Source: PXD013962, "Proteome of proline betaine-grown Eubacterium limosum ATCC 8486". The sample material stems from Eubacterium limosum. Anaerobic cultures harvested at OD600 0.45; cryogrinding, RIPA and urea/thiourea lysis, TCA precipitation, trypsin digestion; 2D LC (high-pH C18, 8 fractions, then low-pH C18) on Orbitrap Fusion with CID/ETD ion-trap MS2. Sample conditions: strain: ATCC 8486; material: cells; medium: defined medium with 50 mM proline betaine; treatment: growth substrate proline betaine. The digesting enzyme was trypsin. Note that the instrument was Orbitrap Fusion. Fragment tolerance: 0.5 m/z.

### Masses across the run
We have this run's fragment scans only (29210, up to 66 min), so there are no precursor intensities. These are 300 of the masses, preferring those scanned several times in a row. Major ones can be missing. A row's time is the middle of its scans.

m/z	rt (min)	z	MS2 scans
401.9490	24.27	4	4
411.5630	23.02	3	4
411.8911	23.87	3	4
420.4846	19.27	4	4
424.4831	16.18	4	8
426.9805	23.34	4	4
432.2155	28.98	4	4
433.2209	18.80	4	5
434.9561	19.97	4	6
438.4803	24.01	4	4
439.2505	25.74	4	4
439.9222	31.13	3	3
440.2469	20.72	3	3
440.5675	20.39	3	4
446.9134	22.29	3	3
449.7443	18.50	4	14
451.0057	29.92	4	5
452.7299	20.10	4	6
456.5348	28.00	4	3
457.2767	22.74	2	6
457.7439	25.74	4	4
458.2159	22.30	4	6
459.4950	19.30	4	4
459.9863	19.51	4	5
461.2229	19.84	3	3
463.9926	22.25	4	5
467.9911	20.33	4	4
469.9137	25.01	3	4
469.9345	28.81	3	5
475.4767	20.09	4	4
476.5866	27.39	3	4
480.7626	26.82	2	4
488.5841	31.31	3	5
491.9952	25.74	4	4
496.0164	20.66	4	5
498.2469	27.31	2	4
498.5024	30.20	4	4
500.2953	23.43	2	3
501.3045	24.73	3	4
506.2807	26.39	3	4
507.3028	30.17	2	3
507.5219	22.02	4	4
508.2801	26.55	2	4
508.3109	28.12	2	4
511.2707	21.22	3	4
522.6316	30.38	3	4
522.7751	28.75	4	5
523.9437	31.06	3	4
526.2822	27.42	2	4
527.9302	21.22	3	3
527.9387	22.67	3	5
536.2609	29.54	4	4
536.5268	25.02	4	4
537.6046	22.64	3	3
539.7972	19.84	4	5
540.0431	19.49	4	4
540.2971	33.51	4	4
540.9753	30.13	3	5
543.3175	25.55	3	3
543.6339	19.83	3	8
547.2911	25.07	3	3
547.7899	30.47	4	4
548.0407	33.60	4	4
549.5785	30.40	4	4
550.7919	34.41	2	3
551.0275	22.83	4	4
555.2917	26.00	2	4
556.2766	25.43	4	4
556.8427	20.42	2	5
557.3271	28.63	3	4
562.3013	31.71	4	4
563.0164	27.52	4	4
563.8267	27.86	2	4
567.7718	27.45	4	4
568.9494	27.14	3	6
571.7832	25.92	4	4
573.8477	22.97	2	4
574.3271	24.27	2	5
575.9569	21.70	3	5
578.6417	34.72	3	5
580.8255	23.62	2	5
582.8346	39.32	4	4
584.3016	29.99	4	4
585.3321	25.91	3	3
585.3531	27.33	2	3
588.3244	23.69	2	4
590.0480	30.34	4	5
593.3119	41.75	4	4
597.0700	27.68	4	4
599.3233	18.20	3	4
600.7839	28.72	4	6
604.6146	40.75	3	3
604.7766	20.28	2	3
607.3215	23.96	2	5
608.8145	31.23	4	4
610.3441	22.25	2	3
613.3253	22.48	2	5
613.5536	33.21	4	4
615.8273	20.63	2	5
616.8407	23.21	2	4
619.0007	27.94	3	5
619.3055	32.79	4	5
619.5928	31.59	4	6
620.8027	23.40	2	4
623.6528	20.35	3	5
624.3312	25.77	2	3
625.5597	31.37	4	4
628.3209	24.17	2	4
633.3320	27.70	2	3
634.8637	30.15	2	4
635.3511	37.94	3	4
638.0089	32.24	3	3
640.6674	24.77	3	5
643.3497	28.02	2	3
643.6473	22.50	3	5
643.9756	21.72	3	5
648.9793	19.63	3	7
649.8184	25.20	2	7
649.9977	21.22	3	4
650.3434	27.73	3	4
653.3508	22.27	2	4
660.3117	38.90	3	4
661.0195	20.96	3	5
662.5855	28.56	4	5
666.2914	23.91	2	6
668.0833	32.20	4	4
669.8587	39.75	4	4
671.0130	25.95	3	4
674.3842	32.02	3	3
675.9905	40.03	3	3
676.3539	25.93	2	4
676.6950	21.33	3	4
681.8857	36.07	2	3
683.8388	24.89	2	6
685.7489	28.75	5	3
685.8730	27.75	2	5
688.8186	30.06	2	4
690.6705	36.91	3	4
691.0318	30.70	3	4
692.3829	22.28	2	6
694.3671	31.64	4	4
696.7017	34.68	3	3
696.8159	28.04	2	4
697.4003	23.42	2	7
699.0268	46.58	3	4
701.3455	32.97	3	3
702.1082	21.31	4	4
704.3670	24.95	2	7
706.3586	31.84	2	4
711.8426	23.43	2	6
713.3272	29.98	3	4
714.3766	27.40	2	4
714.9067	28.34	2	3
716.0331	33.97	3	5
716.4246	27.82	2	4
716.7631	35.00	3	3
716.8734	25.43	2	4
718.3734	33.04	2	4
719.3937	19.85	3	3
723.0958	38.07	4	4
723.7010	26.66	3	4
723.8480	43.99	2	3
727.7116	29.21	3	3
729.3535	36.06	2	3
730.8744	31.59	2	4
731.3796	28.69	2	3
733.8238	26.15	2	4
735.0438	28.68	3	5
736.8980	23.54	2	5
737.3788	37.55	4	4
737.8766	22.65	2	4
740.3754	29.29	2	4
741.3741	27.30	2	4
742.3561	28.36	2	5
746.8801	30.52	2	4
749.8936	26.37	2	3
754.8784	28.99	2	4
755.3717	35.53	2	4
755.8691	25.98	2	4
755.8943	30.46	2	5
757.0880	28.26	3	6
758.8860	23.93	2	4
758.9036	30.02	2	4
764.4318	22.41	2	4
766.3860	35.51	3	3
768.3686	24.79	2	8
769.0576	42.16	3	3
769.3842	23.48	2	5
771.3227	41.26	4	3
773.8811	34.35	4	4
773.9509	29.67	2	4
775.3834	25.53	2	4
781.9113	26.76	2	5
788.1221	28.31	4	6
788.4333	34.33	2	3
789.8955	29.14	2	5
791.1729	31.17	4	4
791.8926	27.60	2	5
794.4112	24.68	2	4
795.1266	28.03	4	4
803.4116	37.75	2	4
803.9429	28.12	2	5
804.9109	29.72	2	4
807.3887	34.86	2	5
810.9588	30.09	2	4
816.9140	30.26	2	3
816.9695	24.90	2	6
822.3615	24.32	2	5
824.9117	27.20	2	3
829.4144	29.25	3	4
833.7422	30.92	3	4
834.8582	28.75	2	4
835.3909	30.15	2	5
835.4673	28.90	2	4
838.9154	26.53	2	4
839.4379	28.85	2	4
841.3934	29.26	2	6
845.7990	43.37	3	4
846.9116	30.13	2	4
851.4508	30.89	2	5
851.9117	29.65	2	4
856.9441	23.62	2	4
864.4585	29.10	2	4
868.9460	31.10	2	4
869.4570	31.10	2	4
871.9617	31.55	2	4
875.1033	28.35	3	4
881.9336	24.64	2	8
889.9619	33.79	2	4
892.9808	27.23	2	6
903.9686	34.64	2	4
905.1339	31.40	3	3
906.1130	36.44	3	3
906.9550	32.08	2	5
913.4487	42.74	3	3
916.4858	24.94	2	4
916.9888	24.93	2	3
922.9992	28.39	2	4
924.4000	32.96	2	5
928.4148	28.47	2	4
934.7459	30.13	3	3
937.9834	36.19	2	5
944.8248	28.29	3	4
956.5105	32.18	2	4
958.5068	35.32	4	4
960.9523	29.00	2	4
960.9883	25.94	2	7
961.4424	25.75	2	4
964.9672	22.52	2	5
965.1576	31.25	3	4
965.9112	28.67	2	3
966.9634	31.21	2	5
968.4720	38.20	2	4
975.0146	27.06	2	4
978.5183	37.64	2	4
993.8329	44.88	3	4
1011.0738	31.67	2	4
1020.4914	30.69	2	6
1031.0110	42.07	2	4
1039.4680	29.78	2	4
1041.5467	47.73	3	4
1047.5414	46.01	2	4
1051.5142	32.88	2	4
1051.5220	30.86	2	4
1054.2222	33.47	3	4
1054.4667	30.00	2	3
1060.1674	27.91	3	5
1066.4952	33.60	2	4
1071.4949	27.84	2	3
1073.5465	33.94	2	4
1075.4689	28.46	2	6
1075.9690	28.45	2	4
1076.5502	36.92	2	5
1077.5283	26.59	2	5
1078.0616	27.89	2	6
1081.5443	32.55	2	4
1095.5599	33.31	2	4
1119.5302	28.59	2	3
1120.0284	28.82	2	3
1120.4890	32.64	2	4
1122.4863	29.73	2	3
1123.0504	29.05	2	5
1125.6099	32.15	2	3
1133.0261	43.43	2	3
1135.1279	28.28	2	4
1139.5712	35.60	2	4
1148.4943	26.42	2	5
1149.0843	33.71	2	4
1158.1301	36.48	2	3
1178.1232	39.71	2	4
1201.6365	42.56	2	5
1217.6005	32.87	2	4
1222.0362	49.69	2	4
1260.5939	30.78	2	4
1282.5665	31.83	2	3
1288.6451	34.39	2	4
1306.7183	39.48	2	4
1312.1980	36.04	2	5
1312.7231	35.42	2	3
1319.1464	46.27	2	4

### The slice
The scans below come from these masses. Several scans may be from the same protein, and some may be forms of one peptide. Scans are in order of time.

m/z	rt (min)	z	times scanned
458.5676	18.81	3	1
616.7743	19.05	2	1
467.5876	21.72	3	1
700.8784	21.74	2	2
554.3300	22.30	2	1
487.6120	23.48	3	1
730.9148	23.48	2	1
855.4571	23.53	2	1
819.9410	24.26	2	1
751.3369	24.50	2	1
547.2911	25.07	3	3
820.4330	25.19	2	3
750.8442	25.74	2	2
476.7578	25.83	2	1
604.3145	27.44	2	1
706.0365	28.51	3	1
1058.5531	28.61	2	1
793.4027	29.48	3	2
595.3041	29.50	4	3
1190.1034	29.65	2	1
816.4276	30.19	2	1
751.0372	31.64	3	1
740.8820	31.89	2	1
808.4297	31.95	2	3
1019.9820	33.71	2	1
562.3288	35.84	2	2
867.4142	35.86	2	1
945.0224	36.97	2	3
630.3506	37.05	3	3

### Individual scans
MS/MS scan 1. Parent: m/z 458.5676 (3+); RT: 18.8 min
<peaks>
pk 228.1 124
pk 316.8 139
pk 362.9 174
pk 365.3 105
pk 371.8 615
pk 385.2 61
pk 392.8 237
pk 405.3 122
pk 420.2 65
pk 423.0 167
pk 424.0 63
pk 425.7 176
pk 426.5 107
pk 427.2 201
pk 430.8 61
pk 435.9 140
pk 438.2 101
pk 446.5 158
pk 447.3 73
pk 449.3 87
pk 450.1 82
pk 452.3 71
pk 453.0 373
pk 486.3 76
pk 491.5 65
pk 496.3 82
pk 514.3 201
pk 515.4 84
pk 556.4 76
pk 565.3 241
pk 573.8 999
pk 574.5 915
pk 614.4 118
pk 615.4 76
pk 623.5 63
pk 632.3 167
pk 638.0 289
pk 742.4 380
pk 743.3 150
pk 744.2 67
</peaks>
Putative peptide: VKFEQPMETHK
Assignment confidence: high
Competing matches: none
Assigned peaks:
- 385.2: y3
- 514.3: y4
- 742.4: y6
- 371.8: y6++
- 435.9: y7++
- 573.8: y9++
- 638.0: y10++
- 425.7: y10+++
- 228.1: b2
- 632.3: b5
- 316.8: b5++
- 365.3: b6++
- 430.8: b7++
- 614.4: b10++
- 496.3: y4-H2O
- 515.4: y4 isotope
- 743.3: y6 isotope

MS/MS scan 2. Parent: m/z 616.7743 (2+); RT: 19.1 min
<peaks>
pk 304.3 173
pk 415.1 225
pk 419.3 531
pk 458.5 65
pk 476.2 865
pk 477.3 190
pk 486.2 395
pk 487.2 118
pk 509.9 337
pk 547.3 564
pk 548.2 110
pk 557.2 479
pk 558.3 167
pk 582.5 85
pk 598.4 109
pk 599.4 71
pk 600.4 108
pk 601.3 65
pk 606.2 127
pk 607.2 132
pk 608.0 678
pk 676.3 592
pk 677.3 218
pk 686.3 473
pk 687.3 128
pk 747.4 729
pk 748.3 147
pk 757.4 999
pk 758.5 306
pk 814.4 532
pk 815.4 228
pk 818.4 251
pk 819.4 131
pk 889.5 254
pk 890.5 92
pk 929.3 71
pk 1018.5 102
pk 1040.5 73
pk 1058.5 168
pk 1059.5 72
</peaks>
Putative peptide: DVEAAAEAGN[Deamidated]ER
Assignment confidence: high
Competing matches: none
Assigned peaks:
- 304.3: y2
- 419.3: y3
- 476.2: y4
- 547.3: y5
- 676.3: y6
- 747.4: y7
- 818.4: y8
- 889.5: y9
- 1018.5: y10
- 509.9: y10++
- 415.1: b4
- 486.2: b5
- 557.2: b6
- 686.3: b7
- 757.4: b8
- 814.4: b9
- 929.3: b10
- 1058.5: b11
- 1040.5: b11-H2O
- 608.0: precursor-H2O++
- 477.3: y4 isotope
- 487.2: b5 isotope
- 548.2: y5 isotope
- 558.3: b6 isotope
- 677.3: y6 isotope
- 687.3: b7 isotope
- 748.3: y7 isotope
- 758.5: b8 isotope
- 815.4: b9 isotope
- 819.4: y8 isotope
- 890.5: y9 isotope
- 1059.5: b11 isotope

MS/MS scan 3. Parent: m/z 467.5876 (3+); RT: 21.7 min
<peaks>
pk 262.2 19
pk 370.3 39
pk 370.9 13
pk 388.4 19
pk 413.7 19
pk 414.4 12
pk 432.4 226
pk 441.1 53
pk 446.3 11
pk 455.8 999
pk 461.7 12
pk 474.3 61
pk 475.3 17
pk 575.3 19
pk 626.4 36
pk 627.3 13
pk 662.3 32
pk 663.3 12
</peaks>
Putative peptide: RGEALVISTPDSR
Assignment confidence: high
Competing matches: none
Assigned peaks:
- 474.3: y4
- 662.3: y6
- 626.4: b6
- 370.3: b7++
- 475.3: y4 isotope
- 627.3: b6 isotope
- 663.3: y6 isotope

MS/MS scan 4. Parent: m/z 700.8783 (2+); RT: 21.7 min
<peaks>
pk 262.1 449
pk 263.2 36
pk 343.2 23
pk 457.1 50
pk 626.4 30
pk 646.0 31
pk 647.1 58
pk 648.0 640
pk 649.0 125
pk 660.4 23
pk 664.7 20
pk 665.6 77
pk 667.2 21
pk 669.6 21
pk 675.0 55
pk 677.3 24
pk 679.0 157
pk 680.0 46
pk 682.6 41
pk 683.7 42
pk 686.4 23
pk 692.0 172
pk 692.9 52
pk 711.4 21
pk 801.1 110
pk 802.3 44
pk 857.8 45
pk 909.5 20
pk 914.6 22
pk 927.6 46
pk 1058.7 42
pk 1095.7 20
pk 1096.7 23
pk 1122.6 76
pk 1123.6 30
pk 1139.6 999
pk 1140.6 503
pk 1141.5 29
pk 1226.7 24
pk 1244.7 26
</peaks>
Putative peptide: RGEALVISTPDSR
Assignment confidence: high
Competing matches: none
Assigned peaks:
- 262.1: y2
- 1058.7: y10
- 1244.7: y12
- 343.2: b3
- 626.4: b6
- 927.6: b9
- 1139.6: b11
- 457.1: y4-NH3
- 909.5: b9-H2O
- 1122.6: b11-NH3
- 692.0: precursor-H2O++
- 1123.6: b11-NH3 isotope
- 1140.6: b11 isotope

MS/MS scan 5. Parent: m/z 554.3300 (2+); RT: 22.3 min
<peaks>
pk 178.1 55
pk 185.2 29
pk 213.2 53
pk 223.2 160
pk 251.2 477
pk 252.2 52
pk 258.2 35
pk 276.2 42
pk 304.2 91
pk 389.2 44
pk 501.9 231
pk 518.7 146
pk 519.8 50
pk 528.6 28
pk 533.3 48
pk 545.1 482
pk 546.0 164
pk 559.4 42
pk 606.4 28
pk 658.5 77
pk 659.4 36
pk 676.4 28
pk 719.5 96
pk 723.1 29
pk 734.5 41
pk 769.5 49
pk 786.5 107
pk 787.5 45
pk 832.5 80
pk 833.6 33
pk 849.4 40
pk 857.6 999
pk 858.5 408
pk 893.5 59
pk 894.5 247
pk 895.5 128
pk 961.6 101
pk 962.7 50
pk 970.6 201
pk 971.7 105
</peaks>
Putative peptide: HLAQVGLLEK
Assignment confidence: high
Competing matches: none
Assigned peaks:
- 276.2: y2
- 389.2: y3
- 559.4: y5
- 658.5: y6
- 786.5: y7
- 857.6: y8
- 970.6: y9
- 251.2: b2
- 606.4: b6
- 719.5: b7
- 832.5: b8
- 961.6: b9
- 258.2: y2-H2O
- 769.5: y7-NH3
- 304.2: b3-H2O
- 223.2: a2
- 545.1: precursor-H2O++
- 659.4: y6 isotope
- 787.5: y7 isotope
- 833.6: b8 isotope
- 858.5: y8 isotope
- 962.7: b9 isotope
- 971.7: y9 isotope

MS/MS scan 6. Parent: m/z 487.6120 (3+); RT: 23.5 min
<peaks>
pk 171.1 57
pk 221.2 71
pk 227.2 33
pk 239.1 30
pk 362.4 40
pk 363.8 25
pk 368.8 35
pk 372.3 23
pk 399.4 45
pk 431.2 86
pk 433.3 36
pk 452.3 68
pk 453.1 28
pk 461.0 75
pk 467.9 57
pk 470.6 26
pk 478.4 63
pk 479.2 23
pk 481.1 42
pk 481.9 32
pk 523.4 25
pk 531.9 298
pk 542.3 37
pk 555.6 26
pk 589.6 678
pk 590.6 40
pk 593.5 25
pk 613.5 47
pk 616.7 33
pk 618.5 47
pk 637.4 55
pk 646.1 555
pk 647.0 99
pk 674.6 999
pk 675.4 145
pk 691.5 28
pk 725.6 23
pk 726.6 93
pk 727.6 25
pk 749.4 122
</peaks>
Putative peptide: IGIDGAVVVHQPAGK
Assignment confidence: high
Competing matches: none
Assigned peaks:
- 372.3: y4
- 637.4: y6
- 368.8: y7++
- 467.9: y9++
- 531.9: y11++
- 589.6: y12++
- 646.1: y13++
- 431.2: y13+++
- 674.6: y14++
- 171.1: b2
- 399.4: b4
- 725.6: b8

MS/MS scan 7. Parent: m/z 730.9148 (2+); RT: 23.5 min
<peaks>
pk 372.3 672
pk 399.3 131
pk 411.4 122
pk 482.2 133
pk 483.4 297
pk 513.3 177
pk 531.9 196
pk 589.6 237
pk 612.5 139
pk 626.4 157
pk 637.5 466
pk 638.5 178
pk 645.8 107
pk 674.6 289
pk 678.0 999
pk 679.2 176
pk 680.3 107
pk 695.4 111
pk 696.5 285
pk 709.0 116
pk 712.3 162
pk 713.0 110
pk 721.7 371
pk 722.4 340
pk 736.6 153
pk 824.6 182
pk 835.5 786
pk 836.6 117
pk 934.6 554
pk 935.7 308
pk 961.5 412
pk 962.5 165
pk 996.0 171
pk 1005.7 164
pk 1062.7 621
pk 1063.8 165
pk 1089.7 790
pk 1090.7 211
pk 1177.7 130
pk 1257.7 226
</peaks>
Same neutral mass as scan 6, in a different charge state and at about the same time. The peaks in common include that scan's b4, y4, y6, y11++, y12++ and y14++.
Putative peptide: IGIDGAVVVHQPAGK
Assignment confidence: high
Competing matches: none
Assigned peaks:
- 372.3: y4
- 637.5: y6
- 736.6: y7
- 835.5: y8
- 934.6: y9
- 1005.7: y10
- 1062.7: y11
- 531.9: y11++
- 1177.7: y12
- 589.6: y12++
- 674.6: y14++
- 399.3: b4
- 626.4: b7
- 824.6: b9
- 961.5: b10
- 1089.7: b11
- 1257.7: b13
- 483.4: y5-NH3
- 721.7: precursor-H2O++
- 638.5: y6 isotope
- 836.6: y8 isotope
- 935.7: y9 isotope
- 962.5: b10 isotope
- 1063.8: y11 isotope
- 1090.7: b11 isotope

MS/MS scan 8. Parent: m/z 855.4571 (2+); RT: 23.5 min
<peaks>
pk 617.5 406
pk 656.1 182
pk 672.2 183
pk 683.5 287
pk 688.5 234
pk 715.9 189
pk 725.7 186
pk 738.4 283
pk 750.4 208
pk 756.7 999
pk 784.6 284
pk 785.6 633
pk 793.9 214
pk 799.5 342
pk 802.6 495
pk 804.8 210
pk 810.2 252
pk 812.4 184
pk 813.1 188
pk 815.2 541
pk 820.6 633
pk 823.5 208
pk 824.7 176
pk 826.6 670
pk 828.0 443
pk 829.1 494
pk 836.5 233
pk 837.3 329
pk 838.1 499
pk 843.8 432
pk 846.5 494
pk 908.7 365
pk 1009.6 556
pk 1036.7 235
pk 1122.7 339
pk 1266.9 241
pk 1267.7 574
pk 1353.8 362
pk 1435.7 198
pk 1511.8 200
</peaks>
Putative peptide: VVGTSGSLTGYAGGIDKK
Assignment confidence: high
Competing matches: none
Assigned peaks:
- 617.5: y6
- 688.5: y7
- 908.7: y9
- 1009.6: y10
- 1122.7: y11
- 1266.9: y13
- 1353.8: y14
- 1511.8: y16
- 756.7: y16++
- 802.6: b9
- 1435.7: b16
- 683.5: b8-H2O
- 784.6: b9-H2O
- 846.5: precursor-H2O++

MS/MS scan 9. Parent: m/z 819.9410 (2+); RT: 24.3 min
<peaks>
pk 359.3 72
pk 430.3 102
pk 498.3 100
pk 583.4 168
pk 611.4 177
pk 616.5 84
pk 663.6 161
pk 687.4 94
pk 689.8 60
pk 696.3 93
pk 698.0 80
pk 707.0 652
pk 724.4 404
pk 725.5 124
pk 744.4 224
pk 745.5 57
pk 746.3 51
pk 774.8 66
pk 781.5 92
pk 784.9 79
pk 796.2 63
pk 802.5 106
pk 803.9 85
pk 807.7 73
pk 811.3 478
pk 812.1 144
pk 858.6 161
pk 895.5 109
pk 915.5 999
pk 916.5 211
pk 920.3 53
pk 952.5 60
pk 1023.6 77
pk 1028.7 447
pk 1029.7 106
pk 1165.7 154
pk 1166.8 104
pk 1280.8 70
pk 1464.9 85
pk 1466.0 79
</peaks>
Putative peptide: LISC[Carbamidomethyl]HLGNGASVAAIR
Assignment confidence: high
Competing matches: none
Assigned peaks:
- 359.3: y3
- 430.3: y4
- 616.5: y6
- 687.4: y7
- 744.4: y8
- 858.6: y9
- 915.5: y10
- 1028.7: y11
- 1165.7: y12
- 663.6: y13++
- 707.0: y14++
- 611.4: b5
- 724.4: b6
- 781.5: b7
- 895.5: b8
- 952.5: b9
- 1023.6: b10
- 1280.8: b13
- 1464.9: b15
- 698.0: y14-H2O++
- 583.4: y12++ or a5
- 811.3: precursor-H2O++
- 725.5: b6 isotope
- 745.5: y8 isotope
- 916.5: y10 isotope
- 1029.7: y11 isotope
- 1166.8: y12 isotope
- 1466.0: b15 isotope

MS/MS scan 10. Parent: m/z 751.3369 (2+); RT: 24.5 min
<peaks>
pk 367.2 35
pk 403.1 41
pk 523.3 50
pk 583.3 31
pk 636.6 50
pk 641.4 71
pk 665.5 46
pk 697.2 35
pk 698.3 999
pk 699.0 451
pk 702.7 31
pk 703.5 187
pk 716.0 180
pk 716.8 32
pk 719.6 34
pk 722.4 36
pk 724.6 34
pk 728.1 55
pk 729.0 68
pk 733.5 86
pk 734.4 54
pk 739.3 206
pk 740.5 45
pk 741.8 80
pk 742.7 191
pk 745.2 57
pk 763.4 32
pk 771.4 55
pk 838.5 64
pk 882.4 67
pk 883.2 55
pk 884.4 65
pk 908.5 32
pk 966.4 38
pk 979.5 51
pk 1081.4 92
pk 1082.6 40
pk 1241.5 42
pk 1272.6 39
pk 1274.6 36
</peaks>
Putative peptide: GYTVDQVN[Deamidated]TMMNK
Assignment confidence: fairly high
Competing matches: none
Assigned peaks:
- 523.3: y4
- 739.3: y6
- 838.5: y7
- 966.4: y8
- 1081.4: y9
- 641.4: y11++
- 763.4: b7
- 979.5: b9
- 1241.5: b11
- 722.4: y6-NH3
- 403.1: b4-H2O

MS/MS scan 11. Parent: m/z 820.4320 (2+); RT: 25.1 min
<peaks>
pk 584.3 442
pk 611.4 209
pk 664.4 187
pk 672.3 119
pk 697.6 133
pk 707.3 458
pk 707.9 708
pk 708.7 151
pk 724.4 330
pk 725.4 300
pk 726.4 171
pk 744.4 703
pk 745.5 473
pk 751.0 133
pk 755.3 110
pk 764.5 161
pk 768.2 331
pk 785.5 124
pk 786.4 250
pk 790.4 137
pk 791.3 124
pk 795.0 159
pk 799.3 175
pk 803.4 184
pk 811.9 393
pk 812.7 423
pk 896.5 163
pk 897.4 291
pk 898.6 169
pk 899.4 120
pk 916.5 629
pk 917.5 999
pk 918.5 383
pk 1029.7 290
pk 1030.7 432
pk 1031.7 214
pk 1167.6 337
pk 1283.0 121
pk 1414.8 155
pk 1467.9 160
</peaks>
Against scan 9, the neutral mass is about 0.98 Da heavier. The peaks in common include scan 9's b5, b6, y8 and y14++.
Putative peptide: LISC[Carbamidomethyl]HLGN[Deamidated]GASVAAIR
Assignment confidence: fairly high
Competing matches: none
Assigned peaks:
- 744.4: y8
- 916.5: y10
- 1029.7: y11
- 707.3: y14++
- 611.4: b5
- 724.4: b6
- 896.5: b8

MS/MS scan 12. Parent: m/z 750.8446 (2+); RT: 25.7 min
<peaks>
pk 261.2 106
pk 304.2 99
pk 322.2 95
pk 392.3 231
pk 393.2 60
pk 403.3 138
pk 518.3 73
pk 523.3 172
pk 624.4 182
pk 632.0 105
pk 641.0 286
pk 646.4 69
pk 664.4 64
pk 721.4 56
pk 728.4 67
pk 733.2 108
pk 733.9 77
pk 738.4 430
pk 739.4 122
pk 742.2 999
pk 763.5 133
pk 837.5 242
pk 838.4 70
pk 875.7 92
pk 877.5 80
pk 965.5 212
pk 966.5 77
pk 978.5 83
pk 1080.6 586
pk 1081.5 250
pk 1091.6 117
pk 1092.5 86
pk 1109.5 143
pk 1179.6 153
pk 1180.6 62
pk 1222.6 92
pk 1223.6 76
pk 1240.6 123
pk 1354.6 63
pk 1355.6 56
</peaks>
Against scan 10, the neutral mass is about 0.98 Da lighter. The peaks in common include that scan's b7, y4 and y11++.
Putative peptide: GYTVDQVNTMMNK
Assignment confidence: high
Competing matches: none
Assigned peaks:
- 261.2: y2
- 392.3: y3
- 523.3: y4
- 624.4: y5
- 738.4: y6
- 837.5: y7
- 965.5: y8
- 1080.6: y9
- 1179.6: y10
- 641.0: y11++
- 322.2: b3
- 664.4: b6
- 763.5: b7
- 877.5: b8
- 978.5: b9
- 1109.5: b10
- 1240.6: b11
- 1354.6: b12
- 721.4: y6-NH3
- 632.0: y11-H2O++
- 304.2: b3-H2O
- 403.3: b4-H2O
- 518.3: b5-H2O
- 646.4: b6-H2O
- 1091.6: b10-H2O
- 1222.6: b11-H2O
- 742.2: precursor-H2O++
- 739.4: y6 isotope
- 838.4: y7 isotope
- 966.5: y8 isotope
- 1081.5: y9 isotope
- 1180.6: y10 isotope
- 1355.6: b12 isotope

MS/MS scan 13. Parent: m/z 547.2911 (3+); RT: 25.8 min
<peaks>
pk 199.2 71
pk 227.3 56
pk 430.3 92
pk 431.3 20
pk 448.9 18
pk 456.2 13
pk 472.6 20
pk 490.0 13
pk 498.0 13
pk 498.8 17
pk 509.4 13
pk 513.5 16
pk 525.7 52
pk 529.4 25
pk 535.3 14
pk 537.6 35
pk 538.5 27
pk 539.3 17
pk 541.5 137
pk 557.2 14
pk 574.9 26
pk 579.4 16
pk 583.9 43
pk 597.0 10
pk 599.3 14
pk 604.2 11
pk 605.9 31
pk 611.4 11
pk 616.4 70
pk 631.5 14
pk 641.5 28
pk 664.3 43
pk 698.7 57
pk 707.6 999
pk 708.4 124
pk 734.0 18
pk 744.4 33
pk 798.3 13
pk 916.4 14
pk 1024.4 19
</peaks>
Compared with scan 9, this peptide measures about 0.98 Da heavier. Shared peaks include scan 9's y4, y6 and y8.
Putative peptide: LISC[Carbamidomethyl]HLGN[Deamidated]GASVAAIR
Assignment confidence: fairly high
Competing matches: none
Assigned peaks:
- 430.3: y4
- 529.4: y5
- 616.4: y6
- 744.4: y8
- 583.9: y12++
- 707.6: y14++
- 227.3: b2
- 605.9: b12++
- 641.5: b13++
- 574.9: y12-H2O++
- 199.2: a2
- 541.5: precursor-H2O+++
- 431.3: y4 isotope

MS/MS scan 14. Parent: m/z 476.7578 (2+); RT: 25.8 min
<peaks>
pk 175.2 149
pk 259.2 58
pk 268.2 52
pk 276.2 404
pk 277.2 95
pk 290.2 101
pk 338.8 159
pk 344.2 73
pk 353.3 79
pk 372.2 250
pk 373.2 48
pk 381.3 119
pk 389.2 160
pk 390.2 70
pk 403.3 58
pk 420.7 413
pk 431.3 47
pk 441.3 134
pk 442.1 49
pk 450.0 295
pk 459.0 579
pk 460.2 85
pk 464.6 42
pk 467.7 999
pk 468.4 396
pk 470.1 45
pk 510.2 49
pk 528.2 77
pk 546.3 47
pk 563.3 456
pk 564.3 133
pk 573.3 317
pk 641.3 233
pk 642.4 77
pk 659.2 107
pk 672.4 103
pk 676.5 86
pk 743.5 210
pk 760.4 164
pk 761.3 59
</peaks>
Putative peptide: EFLSSITR
Assignment confidence: high
Competing matches: none
Assigned peaks:
- 175.2: y1
- 276.2: y2
- 389.2: y3
- 563.3: y5
- 676.5: y6
- 338.8: y6++
- 277.2: b2
- 390.2: b3
- 564.3: b5
- 403.3: y7-H2O++
- 760.4: b7-H2O
- 372.2: b3-H2O or y3-NH3
- 467.7: precursor-H2O++
- 761.3: b7-H2O isotope

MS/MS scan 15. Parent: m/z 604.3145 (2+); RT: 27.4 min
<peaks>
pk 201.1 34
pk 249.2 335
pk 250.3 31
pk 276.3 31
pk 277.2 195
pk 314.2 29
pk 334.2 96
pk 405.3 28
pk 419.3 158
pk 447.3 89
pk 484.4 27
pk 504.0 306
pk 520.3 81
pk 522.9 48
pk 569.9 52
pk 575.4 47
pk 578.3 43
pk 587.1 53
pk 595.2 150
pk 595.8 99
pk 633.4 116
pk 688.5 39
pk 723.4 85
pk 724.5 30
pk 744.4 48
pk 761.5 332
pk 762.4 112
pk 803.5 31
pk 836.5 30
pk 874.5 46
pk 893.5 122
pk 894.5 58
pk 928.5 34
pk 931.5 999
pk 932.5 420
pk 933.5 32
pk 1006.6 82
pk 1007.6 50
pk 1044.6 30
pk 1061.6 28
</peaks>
Putative peptide: YLGIQLDEEK
Assignment confidence: high
Competing matches: none
Assigned peaks:
- 276.3: y2
- 405.3: y3
- 520.3: y4
- 633.4: y5
- 761.5: y6
- 874.5: y7
- 931.5: y8
- 522.9: y9++
- 277.2: b2
- 334.2: b3
- 447.3: b4
- 575.4: b5
- 688.5: b6
- 803.5: b7
- 1061.6: b9
- 744.4: y6-NH3
- 249.2: a2
- 419.3: a4
- 595.2: precursor-H2O++
- 762.4: y6 isotope

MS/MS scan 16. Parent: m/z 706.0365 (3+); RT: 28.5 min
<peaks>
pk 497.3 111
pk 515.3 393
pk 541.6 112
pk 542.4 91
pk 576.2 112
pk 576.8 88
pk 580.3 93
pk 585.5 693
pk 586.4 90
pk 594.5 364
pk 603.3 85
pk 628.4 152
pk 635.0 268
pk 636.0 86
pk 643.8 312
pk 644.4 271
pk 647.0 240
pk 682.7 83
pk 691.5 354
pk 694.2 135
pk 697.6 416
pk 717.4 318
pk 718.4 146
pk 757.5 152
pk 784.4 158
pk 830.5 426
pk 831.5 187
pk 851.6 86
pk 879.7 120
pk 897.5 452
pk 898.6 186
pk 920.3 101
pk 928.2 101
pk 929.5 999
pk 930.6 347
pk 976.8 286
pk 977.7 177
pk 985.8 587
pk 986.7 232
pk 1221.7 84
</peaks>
Putative peptide: TVHGAETFASSVVINDEVIK
Assignment confidence: fairly high
Competing matches: none
Assigned peaks:
- 603.3: y5
- 717.4: y6
- 830.5: y7
- 929.5: y8
- 594.5: b12++
- 643.8: b13++
- 757.5: b15++
- 879.7: b17++
- 985.8: b19++
- 628.4: y12-H2O++
- 635.0: b13-H2O++
- 691.5: b14-H2O++
- 718.4: y6 isotope
- 831.5: y7 isotope
- 930.6: y8 isotope

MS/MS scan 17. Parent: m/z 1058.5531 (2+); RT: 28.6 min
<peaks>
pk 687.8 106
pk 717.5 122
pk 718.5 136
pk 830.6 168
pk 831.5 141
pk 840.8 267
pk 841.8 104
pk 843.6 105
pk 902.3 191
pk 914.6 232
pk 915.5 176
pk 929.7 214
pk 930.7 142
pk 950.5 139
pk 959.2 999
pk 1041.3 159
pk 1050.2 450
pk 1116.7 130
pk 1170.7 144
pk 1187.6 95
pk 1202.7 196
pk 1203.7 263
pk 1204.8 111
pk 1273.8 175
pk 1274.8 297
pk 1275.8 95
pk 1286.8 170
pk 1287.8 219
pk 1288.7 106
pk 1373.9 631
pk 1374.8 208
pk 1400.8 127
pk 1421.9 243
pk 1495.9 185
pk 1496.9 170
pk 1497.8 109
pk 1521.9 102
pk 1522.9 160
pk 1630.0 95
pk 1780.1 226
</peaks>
The same neutral mass as scan 16, at another charge and at about the same time. Shared peaks include that scan's y6, y7 and y8.
Putative peptide: TVHGAETFASSVVINDEVIK
Assignment confidence: fairly high
Competing matches: none
Assigned peaks:
- 717.5: y6
- 830.6: y7
- 929.7: y8
- 1202.7: y11
- 1273.8: y12
- 1521.9: y14
- 843.6: b8
- 914.6: b9
- 1187.6: b12
- 1286.8: b13
- 1495.9: b15-H2O
- 930.7: y8 isotope

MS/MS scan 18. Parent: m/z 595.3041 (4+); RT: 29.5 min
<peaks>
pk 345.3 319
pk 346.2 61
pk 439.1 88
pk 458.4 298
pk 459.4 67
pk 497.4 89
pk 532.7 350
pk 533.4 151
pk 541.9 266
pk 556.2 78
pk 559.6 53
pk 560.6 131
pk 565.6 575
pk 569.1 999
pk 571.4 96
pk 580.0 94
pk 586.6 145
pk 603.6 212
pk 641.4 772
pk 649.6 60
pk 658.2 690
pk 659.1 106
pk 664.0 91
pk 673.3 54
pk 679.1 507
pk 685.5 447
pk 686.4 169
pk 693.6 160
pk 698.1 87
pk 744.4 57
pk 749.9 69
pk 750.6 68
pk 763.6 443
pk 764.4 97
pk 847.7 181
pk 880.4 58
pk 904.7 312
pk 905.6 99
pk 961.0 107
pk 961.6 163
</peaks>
Putative peptide: KMEDC[Carbamidomethyl]SELAPLHNPANLIGIR
Assignment confidence: high
Competing matches: none
Assigned peaks:
- 345.3: y3
- 458.4: y4
- 571.4: y5
- 685.5: y6
- 658.2: y12++
- 439.1: y12+++
- 693.6: y13++
- 749.9: y14++
- 880.4: b7
- 497.4: b8++
- 532.7: b9++
- 763.6: b13++
- 541.9: b14+++
- 847.7: b15++
- 565.6: b15+++
- 904.7: b16++
- 603.6: b16+++
- 961.0: b17++
- 641.4: b17+++
- 679.1: b18+++
- 664.0: b5 or y18+++
- 459.4: y4 isotope
- 686.4: y6 isotope

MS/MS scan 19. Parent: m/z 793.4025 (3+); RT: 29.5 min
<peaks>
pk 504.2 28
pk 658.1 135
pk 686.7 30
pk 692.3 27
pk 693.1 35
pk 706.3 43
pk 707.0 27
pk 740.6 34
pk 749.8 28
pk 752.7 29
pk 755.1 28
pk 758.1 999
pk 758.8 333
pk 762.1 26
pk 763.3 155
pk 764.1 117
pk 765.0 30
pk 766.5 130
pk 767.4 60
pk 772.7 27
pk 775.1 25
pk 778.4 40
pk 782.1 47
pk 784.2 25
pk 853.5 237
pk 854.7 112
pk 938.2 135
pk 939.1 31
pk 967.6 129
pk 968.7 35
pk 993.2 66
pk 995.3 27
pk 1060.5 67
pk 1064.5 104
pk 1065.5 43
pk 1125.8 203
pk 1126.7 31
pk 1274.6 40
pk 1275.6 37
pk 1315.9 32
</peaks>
Putative peptide: KMEDC[Carbamidomethyl]SELAPLHNPANLIGIR
Assignment confidence: high
Competing matches: none
Assigned peaks:
- 853.5: y8
- 967.6: y9
- 658.1: y12++
- 938.2: y17++
- 1125.8: y20++
- 504.2: b4
- 1064.5: b9
- 1274.6: b11
- 706.3: b12++
- 763.3: b13++
- 854.7: y8 isotope
- 968.7: y9 isotope
- 1065.5: b9 isotope
- 1275.6: b11 isotope

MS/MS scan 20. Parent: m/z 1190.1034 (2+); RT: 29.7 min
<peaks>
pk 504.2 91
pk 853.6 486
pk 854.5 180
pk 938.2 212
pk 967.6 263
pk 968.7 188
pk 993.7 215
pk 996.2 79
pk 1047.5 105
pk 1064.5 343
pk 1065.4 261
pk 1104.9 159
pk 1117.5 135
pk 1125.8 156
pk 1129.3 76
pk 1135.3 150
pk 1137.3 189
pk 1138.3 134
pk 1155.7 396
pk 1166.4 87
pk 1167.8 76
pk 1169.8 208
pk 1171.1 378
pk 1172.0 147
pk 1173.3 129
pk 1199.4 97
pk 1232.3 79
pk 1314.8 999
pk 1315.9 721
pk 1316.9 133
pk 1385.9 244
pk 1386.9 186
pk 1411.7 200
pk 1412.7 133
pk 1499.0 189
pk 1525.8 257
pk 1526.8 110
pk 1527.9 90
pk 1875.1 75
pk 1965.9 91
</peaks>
Putative peptide: KMEDC[Carbamidomethyl]SELAPLHNPANLIGIR via the M+1 peak
Assignment confidence: fairly high
Competing matches: none
Assigned peaks:
- 853.6: y8
- 967.6: y9
- 1314.8: y12
- 1385.9: y13
- 1499.0: y14
- 1875.1: y17
- 938.2: y17++
- 1125.8: y20++
- 504.2: b4
- 1064.5: b9
- 1411.7: b12
- 1525.8: b13
- 1047.5: b9-NH3
- 854.5: y8 isotope
- 968.7: y9 isotope
- 1065.4: b9 isotope
- 1315.9: y12 isotope
- 1386.9: y13 isotope
- 1412.7: b12 isotope
- 1526.8: b13 isotope

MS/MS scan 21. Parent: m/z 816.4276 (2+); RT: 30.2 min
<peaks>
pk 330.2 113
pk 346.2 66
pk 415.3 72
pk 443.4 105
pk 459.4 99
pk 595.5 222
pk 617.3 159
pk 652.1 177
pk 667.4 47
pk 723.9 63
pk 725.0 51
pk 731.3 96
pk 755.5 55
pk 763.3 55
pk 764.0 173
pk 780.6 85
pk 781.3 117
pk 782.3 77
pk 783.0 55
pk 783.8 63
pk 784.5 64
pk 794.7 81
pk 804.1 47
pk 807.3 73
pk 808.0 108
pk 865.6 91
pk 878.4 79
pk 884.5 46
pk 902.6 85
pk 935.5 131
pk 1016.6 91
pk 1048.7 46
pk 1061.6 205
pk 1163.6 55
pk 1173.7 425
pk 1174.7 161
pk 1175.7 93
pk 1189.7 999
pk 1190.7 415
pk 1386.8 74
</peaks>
Putative peptide: VMVIPTNEELM[Oxidation]IAR
Assignment confidence: fairly high
Competing matches: none
Assigned peaks:
- 1189.7: y10
- 595.5: y10++
- 652.1: y11++
- 330.2: b3
- 443.4: b4
- 755.5: b7
- 884.5: b8
- 1386.8: b12
- 731.3: y6-NH3
- 415.3: a4
- 1190.7: y10 isotope

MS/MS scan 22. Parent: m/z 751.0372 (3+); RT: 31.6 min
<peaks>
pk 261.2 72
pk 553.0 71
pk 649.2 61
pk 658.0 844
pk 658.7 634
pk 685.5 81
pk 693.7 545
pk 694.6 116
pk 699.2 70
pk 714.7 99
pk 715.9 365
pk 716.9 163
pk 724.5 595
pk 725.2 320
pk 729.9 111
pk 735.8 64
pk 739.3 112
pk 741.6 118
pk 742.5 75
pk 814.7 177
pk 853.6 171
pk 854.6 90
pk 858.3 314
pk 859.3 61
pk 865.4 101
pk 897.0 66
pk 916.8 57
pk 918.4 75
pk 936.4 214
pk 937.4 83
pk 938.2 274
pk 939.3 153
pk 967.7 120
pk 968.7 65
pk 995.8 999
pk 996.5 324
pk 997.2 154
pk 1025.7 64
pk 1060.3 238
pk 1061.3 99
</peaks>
Putative peptide: MEDC[Carbamidomethyl]SELAPLHNPANLIGIR via the M+1 peak
Assignment confidence: high
Competing matches: none
Assigned peaks:
- 685.5: y6
- 853.6: y8
- 967.7: y9
- 553.0: y10++
- 658.0: y12++
- 693.7: y13++
- 814.7: y15++
- 858.3: y16++
- 938.2: y17++
- 995.8: y18++
- 1060.3: y19++
- 261.2: b2
- 865.4: b7
- 936.4: b8
- 699.2: b12++
- 897.0: b16++
- 918.4: b8-H2O
- 854.6: y8 isotope
- 937.4: b8 isotope
- 968.7: y9 isotope

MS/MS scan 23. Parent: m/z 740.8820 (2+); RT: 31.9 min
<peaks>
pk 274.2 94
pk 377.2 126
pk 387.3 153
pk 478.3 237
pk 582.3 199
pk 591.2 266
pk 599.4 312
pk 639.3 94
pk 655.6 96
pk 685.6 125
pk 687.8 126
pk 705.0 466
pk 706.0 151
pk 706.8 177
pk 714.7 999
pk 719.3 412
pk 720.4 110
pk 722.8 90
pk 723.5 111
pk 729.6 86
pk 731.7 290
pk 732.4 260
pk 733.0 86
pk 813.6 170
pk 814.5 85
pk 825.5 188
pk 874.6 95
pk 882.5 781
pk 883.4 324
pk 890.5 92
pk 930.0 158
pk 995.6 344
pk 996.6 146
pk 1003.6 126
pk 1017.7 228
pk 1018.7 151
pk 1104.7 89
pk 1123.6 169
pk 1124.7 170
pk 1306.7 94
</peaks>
Putative peptide: ATNAQIGSFLTAMR
Assignment confidence: high
Competing matches: none
Assigned peaks:
- 377.2: y3
- 478.3: y4
- 591.2: y5
- 825.5: y7
- 882.5: y8
- 995.6: y9
- 1123.6: y10
- 599.4: b6
- 890.5: b9
- 1003.6: b10
- 1104.7: b11
- 1306.7: b13
- 582.3: b6-NH3
- 639.3: b7-NH3
- 883.4: y8 isotope
- 996.6: y9 isotope

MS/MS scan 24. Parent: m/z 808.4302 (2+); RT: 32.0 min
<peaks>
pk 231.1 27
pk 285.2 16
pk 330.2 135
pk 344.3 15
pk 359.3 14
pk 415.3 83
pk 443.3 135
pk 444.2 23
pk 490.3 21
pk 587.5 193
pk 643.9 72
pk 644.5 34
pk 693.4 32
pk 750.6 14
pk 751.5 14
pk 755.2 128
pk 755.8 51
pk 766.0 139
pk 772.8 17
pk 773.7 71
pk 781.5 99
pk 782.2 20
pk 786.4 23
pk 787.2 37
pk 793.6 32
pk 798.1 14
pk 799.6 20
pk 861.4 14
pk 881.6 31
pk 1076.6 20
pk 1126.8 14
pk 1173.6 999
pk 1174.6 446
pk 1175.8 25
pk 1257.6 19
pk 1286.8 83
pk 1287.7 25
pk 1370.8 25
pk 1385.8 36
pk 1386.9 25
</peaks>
Relative to scan 21, the neutral mass is about 15.99 Da lighter. Recurring here: that scan's b3, b4 and b7. Moved by the same mass, divided by the ion's charge: that scan's b12 to 1370.8, y10 to 1173.6, y10++ to 587.5, y11++ to 643.9.
Putative peptide: VMVIPTNEELMIAR
Assignment confidence: high
Competing matches: none
Assigned peaks:
- 359.3: y3
- 490.3: y4
- 1173.6: y10
- 587.5: y10++
- 1286.8: y11
- 643.9: y11++
- 1385.8: y12
- 693.4: y12++
- 231.1: b2
- 330.2: b3
- 443.3: b4
- 755.2: b7
- 1257.6: b11
- 1370.8: b12
- 415.3: a4
- 444.2: b4 isotope
- 1174.6: y10 isotope
- 1287.7: y11 isotope
- 1386.9: y12 isotope

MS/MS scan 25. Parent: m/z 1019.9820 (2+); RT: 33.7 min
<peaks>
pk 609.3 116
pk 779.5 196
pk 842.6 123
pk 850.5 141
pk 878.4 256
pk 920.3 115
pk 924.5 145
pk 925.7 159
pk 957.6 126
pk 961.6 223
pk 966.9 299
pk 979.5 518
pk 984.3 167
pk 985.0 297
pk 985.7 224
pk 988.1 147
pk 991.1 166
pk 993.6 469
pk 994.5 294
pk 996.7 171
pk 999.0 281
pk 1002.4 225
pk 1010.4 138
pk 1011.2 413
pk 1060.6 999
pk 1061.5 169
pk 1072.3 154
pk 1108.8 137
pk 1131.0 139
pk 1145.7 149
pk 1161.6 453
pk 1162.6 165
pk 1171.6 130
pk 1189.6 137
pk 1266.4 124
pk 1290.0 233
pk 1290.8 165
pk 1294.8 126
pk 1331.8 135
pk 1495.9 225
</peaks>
Putative peptide: C[Carbamidomethyl]IDTSMGLTPLAGLEM[Oxidation]GTR
Assignment confidence: fairly high
Competing matches: none
Assigned peaks:
- 609.3: y5
- 779.5: y7
- 850.5: y8
- 1060.6: y10
- 1161.6: y11
- 1331.8: y13
- 878.4: b8
- 979.5: b9
- 1189.6: b11
- 1171.6: b11-H2O
- 1011.2: precursor-H2O++
- 1061.5: y10 isotope
- 1162.6: y11 isotope

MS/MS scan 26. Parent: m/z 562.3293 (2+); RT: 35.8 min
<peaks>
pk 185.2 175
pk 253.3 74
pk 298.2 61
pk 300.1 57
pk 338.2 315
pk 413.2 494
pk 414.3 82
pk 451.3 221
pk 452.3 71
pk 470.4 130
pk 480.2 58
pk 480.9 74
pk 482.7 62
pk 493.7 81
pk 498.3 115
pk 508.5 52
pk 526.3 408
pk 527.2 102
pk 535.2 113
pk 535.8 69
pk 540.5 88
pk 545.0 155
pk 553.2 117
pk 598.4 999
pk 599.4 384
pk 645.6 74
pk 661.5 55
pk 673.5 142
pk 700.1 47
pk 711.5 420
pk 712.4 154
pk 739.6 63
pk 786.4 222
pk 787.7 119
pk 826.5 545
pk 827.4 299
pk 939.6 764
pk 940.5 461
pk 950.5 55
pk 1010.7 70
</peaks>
Putative peptide: LALDIFIYR
Assignment confidence: high
Competing matches: none
Assigned peaks:
- 338.2: y2
- 451.3: y3
- 598.4: y4
- 711.5: y5
- 826.5: y6
- 939.6: y7
- 470.4: y7++
- 1010.7: y8
- 185.2: b2
- 298.2: b3
- 413.2: b4
- 526.3: b5
- 673.5: b6
- 786.4: b7
- 553.2: precursor-H2O++
- 414.3: b4 isotope
- 452.3: y3 isotope
- 527.2: b5 isotope
- 599.4: y4 isotope
- 712.4: y5 isotope
- 827.4: y6 isotope
- 940.5: y7 isotope

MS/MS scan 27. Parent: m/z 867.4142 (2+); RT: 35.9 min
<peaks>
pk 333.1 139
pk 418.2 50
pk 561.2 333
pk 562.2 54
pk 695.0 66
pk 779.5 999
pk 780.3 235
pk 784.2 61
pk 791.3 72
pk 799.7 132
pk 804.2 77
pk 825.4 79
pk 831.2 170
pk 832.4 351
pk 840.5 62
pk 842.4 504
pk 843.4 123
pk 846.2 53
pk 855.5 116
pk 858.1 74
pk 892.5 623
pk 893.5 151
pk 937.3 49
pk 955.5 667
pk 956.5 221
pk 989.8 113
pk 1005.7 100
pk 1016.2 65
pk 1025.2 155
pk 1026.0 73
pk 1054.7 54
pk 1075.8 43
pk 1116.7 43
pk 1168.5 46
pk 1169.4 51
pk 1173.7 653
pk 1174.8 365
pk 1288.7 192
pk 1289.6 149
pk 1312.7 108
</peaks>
Putative peptide: C[Carbamidomethyl]GDIDPAIIPFLC[Carbamidomethyl]DK
Assignment confidence: high
Competing matches: none
Assigned peaks:
- 779.5: y6
- 892.5: y7
- 1005.7: y8
- 1173.7: y10
- 1288.7: y11
- 333.1: b3
- 561.2: b5
- 842.4: b8
- 955.5: b9
- 1312.7: b12
- 825.4: b8-NH3
- 418.2: a4
- 562.2: b5 isotope
- 780.3: y6 isotope
- 843.4: b8 isotope
- 893.5: y7 isotope
- 956.5: b9 isotope
- 1174.8: y10 isotope
- 1289.6: y11 isotope

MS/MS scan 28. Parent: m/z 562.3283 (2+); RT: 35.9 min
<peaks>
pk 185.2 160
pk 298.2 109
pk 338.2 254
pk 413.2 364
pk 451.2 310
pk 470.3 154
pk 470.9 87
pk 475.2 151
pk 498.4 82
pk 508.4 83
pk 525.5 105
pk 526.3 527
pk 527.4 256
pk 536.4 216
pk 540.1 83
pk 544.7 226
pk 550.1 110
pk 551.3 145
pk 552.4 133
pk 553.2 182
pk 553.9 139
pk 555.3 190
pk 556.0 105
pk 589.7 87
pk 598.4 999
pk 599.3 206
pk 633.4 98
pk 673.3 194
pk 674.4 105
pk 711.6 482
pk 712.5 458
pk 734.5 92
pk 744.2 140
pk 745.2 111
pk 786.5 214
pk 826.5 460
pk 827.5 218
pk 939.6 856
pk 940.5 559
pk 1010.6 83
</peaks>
The same precursor as scan 26 and at about the same time. The peaks in common include scan 26's y2, y3, y4, y5, y6, y7, y7++ and y8.
Putative peptide: LALDIFIYR
Assignment confidence: high
Competing matches: none
Assigned peaks:
- 338.2: y2
- 451.2: y3
- 598.4: y4
- 711.6: y5
- 826.5: y6
- 939.6: y7
- 470.3: y7++
- 1010.6: y8
- 185.2: b2
- 298.2: b3
- 413.2: b4
- 526.3: b5
- 673.3: b6
- 786.5: b7
- 508.4: b5-H2O
- 553.2: precursor-H2O++
- 599.3: y4 isotope
- 674.4: b6 isotope
- 827.5: y6 isotope
- 940.5: y7 isotope

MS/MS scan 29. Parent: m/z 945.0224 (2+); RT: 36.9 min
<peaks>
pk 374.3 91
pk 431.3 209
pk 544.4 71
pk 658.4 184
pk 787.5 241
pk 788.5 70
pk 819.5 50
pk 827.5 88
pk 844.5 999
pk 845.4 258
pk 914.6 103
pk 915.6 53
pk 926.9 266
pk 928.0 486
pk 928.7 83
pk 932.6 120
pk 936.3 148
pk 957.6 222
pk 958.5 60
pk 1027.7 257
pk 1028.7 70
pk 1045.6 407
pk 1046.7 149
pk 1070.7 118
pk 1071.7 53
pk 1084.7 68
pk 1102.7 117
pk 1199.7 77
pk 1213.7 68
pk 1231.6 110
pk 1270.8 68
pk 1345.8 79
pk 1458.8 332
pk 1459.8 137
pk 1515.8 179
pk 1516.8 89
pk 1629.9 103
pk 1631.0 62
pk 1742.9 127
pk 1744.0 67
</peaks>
Putative peptide: FVSLTAAELLGENIGNLK
Assignment confidence: high
Competing matches: none
Assigned peaks:
- 374.3: y3
- 431.3: y4
- 544.4: y5
- 658.4: y6
- 787.5: y7
- 844.5: y8
- 957.6: y9
- 1070.7: y10
- 1199.7: y11
- 1270.8: y12
- 819.5: b8
- 932.6: b9
- 1045.6: b10
- 1102.7: b11
- 1231.6: b12
- 1345.8: b13
- 1458.8: b14
- 1515.8: b15
- 1629.9: b16
- 1742.9: b17
- 827.5: y8-NH3
- 914.6: b9-H2O
- 1027.7: b10-H2O
- 1084.7: b11-H2O
- 1213.7: b12-H2O
- 936.3: precursor-H2O++
- 788.5: y7 isotope
- 845.4: y8 isotope
- 915.6: b9-H2O isotope
- 958.5: y9 isotope
- 1046.7: b10 isotope
- 1071.7: y10 isotope
- 1459.8: b14 isotope
- 1516.8: b15 isotope
- 1631.0: b16 isotope
- 1744.0: b17 isotope

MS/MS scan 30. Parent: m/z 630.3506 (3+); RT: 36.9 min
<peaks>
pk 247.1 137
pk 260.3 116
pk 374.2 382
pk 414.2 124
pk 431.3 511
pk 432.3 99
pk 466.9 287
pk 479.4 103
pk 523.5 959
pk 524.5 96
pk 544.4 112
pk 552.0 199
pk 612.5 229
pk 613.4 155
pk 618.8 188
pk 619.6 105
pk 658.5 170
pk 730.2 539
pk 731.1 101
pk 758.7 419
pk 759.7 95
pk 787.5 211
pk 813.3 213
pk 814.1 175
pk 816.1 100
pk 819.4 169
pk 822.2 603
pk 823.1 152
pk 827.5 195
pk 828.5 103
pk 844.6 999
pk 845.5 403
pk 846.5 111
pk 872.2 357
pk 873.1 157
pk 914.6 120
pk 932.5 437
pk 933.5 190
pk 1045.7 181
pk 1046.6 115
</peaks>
The same neutral mass as scan 29, at another charge and at about the same time. Recurring here: scan 29's b9, b10, y3, y4, y5, y6, y7 and y8.
Putative peptide: FVSLTAAELLGENIGNLK
Assignment confidence: high
Competing matches: none
Assigned peaks:
- 260.3: y2
- 374.2: y3
- 431.3: y4
- 544.4: y5
- 658.5: y6
- 787.5: y7
- 844.6: y8
- 479.4: y9++
- 822.2: y16++
- 247.1: b2
- 819.4: b8
- 932.5: b9
- 466.9: b9++
- 1045.7: b10
- 523.5: b10++
- 552.0: b11++
- 730.2: b14++
- 758.7: b15++
- 872.2: b17++
- 827.5: y8-NH3
- 914.6: b9-H2O
- 432.3: y4 isotope
- 828.5: y8-NH3 isotope
- 845.5: y8 isotope
- 933.5: b9 isotope
- 1046.6: b10 isotope

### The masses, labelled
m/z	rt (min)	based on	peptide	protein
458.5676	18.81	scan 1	VKFEQPMETHK	ackA
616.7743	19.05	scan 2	DVEAAAEAGN[Deamidated]ER	ackA
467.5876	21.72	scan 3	RGEALVISTPDSR	ackA
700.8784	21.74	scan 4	RGEALVISTPDSR	ackA
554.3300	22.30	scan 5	HLAQVGLLEK	Arginine transport ATP-binding protein ArtM (A0A6N3E9X7)
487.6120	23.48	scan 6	IGIDGAVVVHQPAGK	ackA
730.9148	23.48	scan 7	IGIDGAVVVHQPAGK	ackA
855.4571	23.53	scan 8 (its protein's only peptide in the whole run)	VVGTSGSLTGYAGGIDKK	Methylated-DNA--protein-cysteine methyltransferase (A0ABT5UN26) (rests on one peptide)
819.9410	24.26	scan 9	LISC[Carbamidomethyl]HLGNGASVAAIR	ackA
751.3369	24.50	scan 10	GYTVDQVN[Deamidated]TMMNK	ackA
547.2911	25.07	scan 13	LISC[Carbamidomethyl]HLGN[Deamidated]GASVAAIR	ackA
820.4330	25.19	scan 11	LISC[Carbamidomethyl]HLGN[Deamidated]GASVAAIR	ackA
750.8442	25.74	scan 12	GYTVDQVNTMMNK	ackA
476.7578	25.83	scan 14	EFLSSITR	Arginine transport ATP-binding protein ArtM (A0A6N3E9X7)
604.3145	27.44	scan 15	YLGIQLDEEK	ackA
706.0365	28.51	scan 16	TVHGAETFASSVVINDEVIK	ackA
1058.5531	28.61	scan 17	TVHGAETFASSVVINDEVIK	ackA
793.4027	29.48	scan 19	KMEDC[Carbamidomethyl]SELAPLHNPANLIGIR	ackA
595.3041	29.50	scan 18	KMEDC[Carbamidomethyl]SELAPLHNPANLIGIR	ackA
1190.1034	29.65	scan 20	KMEDC[Carbamidomethyl]SELAPLHNPANLIGIR via the M+1 peak	ackA
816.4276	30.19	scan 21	VMVIPTNEELM[Oxidation]IAR	ackA
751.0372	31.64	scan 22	MEDC[Carbamidomethyl]SELAPLHNPANLIGIR via the M+1 peak	ackA
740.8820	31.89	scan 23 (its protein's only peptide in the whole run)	ATNAQIGSFLTAMR	trpD (rests on one peptide)
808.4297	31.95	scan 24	VMVIPTNEELMIAR	ackA
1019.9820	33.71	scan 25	C[Carbamidomethyl]IDTSMGLTPLAGLEM[Oxidation]GTR	ackA
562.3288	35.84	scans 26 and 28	LALDIFIYR	ackA
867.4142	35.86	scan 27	C[Carbamidomethyl]GDIDPAIIPFLC[Carbamidomethyl]DK	ackA
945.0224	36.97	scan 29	FVSLTAAELLGENIGNLK	ackA
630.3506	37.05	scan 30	FVSLTAAELLGENIGNLK	ackA

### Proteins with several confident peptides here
- Scans 1, 2, 3, 4, 6, 7, 9, 10, 11, 12, 13, 15, 16, 17, 18, 19, 20, 21, 22, 24, 25, 26, 27, 28, 29 and 30: 15 peptides of Acetate kinase (ackA, A0AAC9QVB0). These scans cover residues 34-48, 51-61, 92-132, 186-219, 223-269, 285-296, 299-307, 348-357, 361-373 and 376-389 of its 396 residues.
- Scans 5 and 14: 2 peptides of Arginine transport ATP-binding protein ArtM (artM_2, A0A6N3E9X7). These scans cover residues 128-137 and 242-249 of its 250 residues.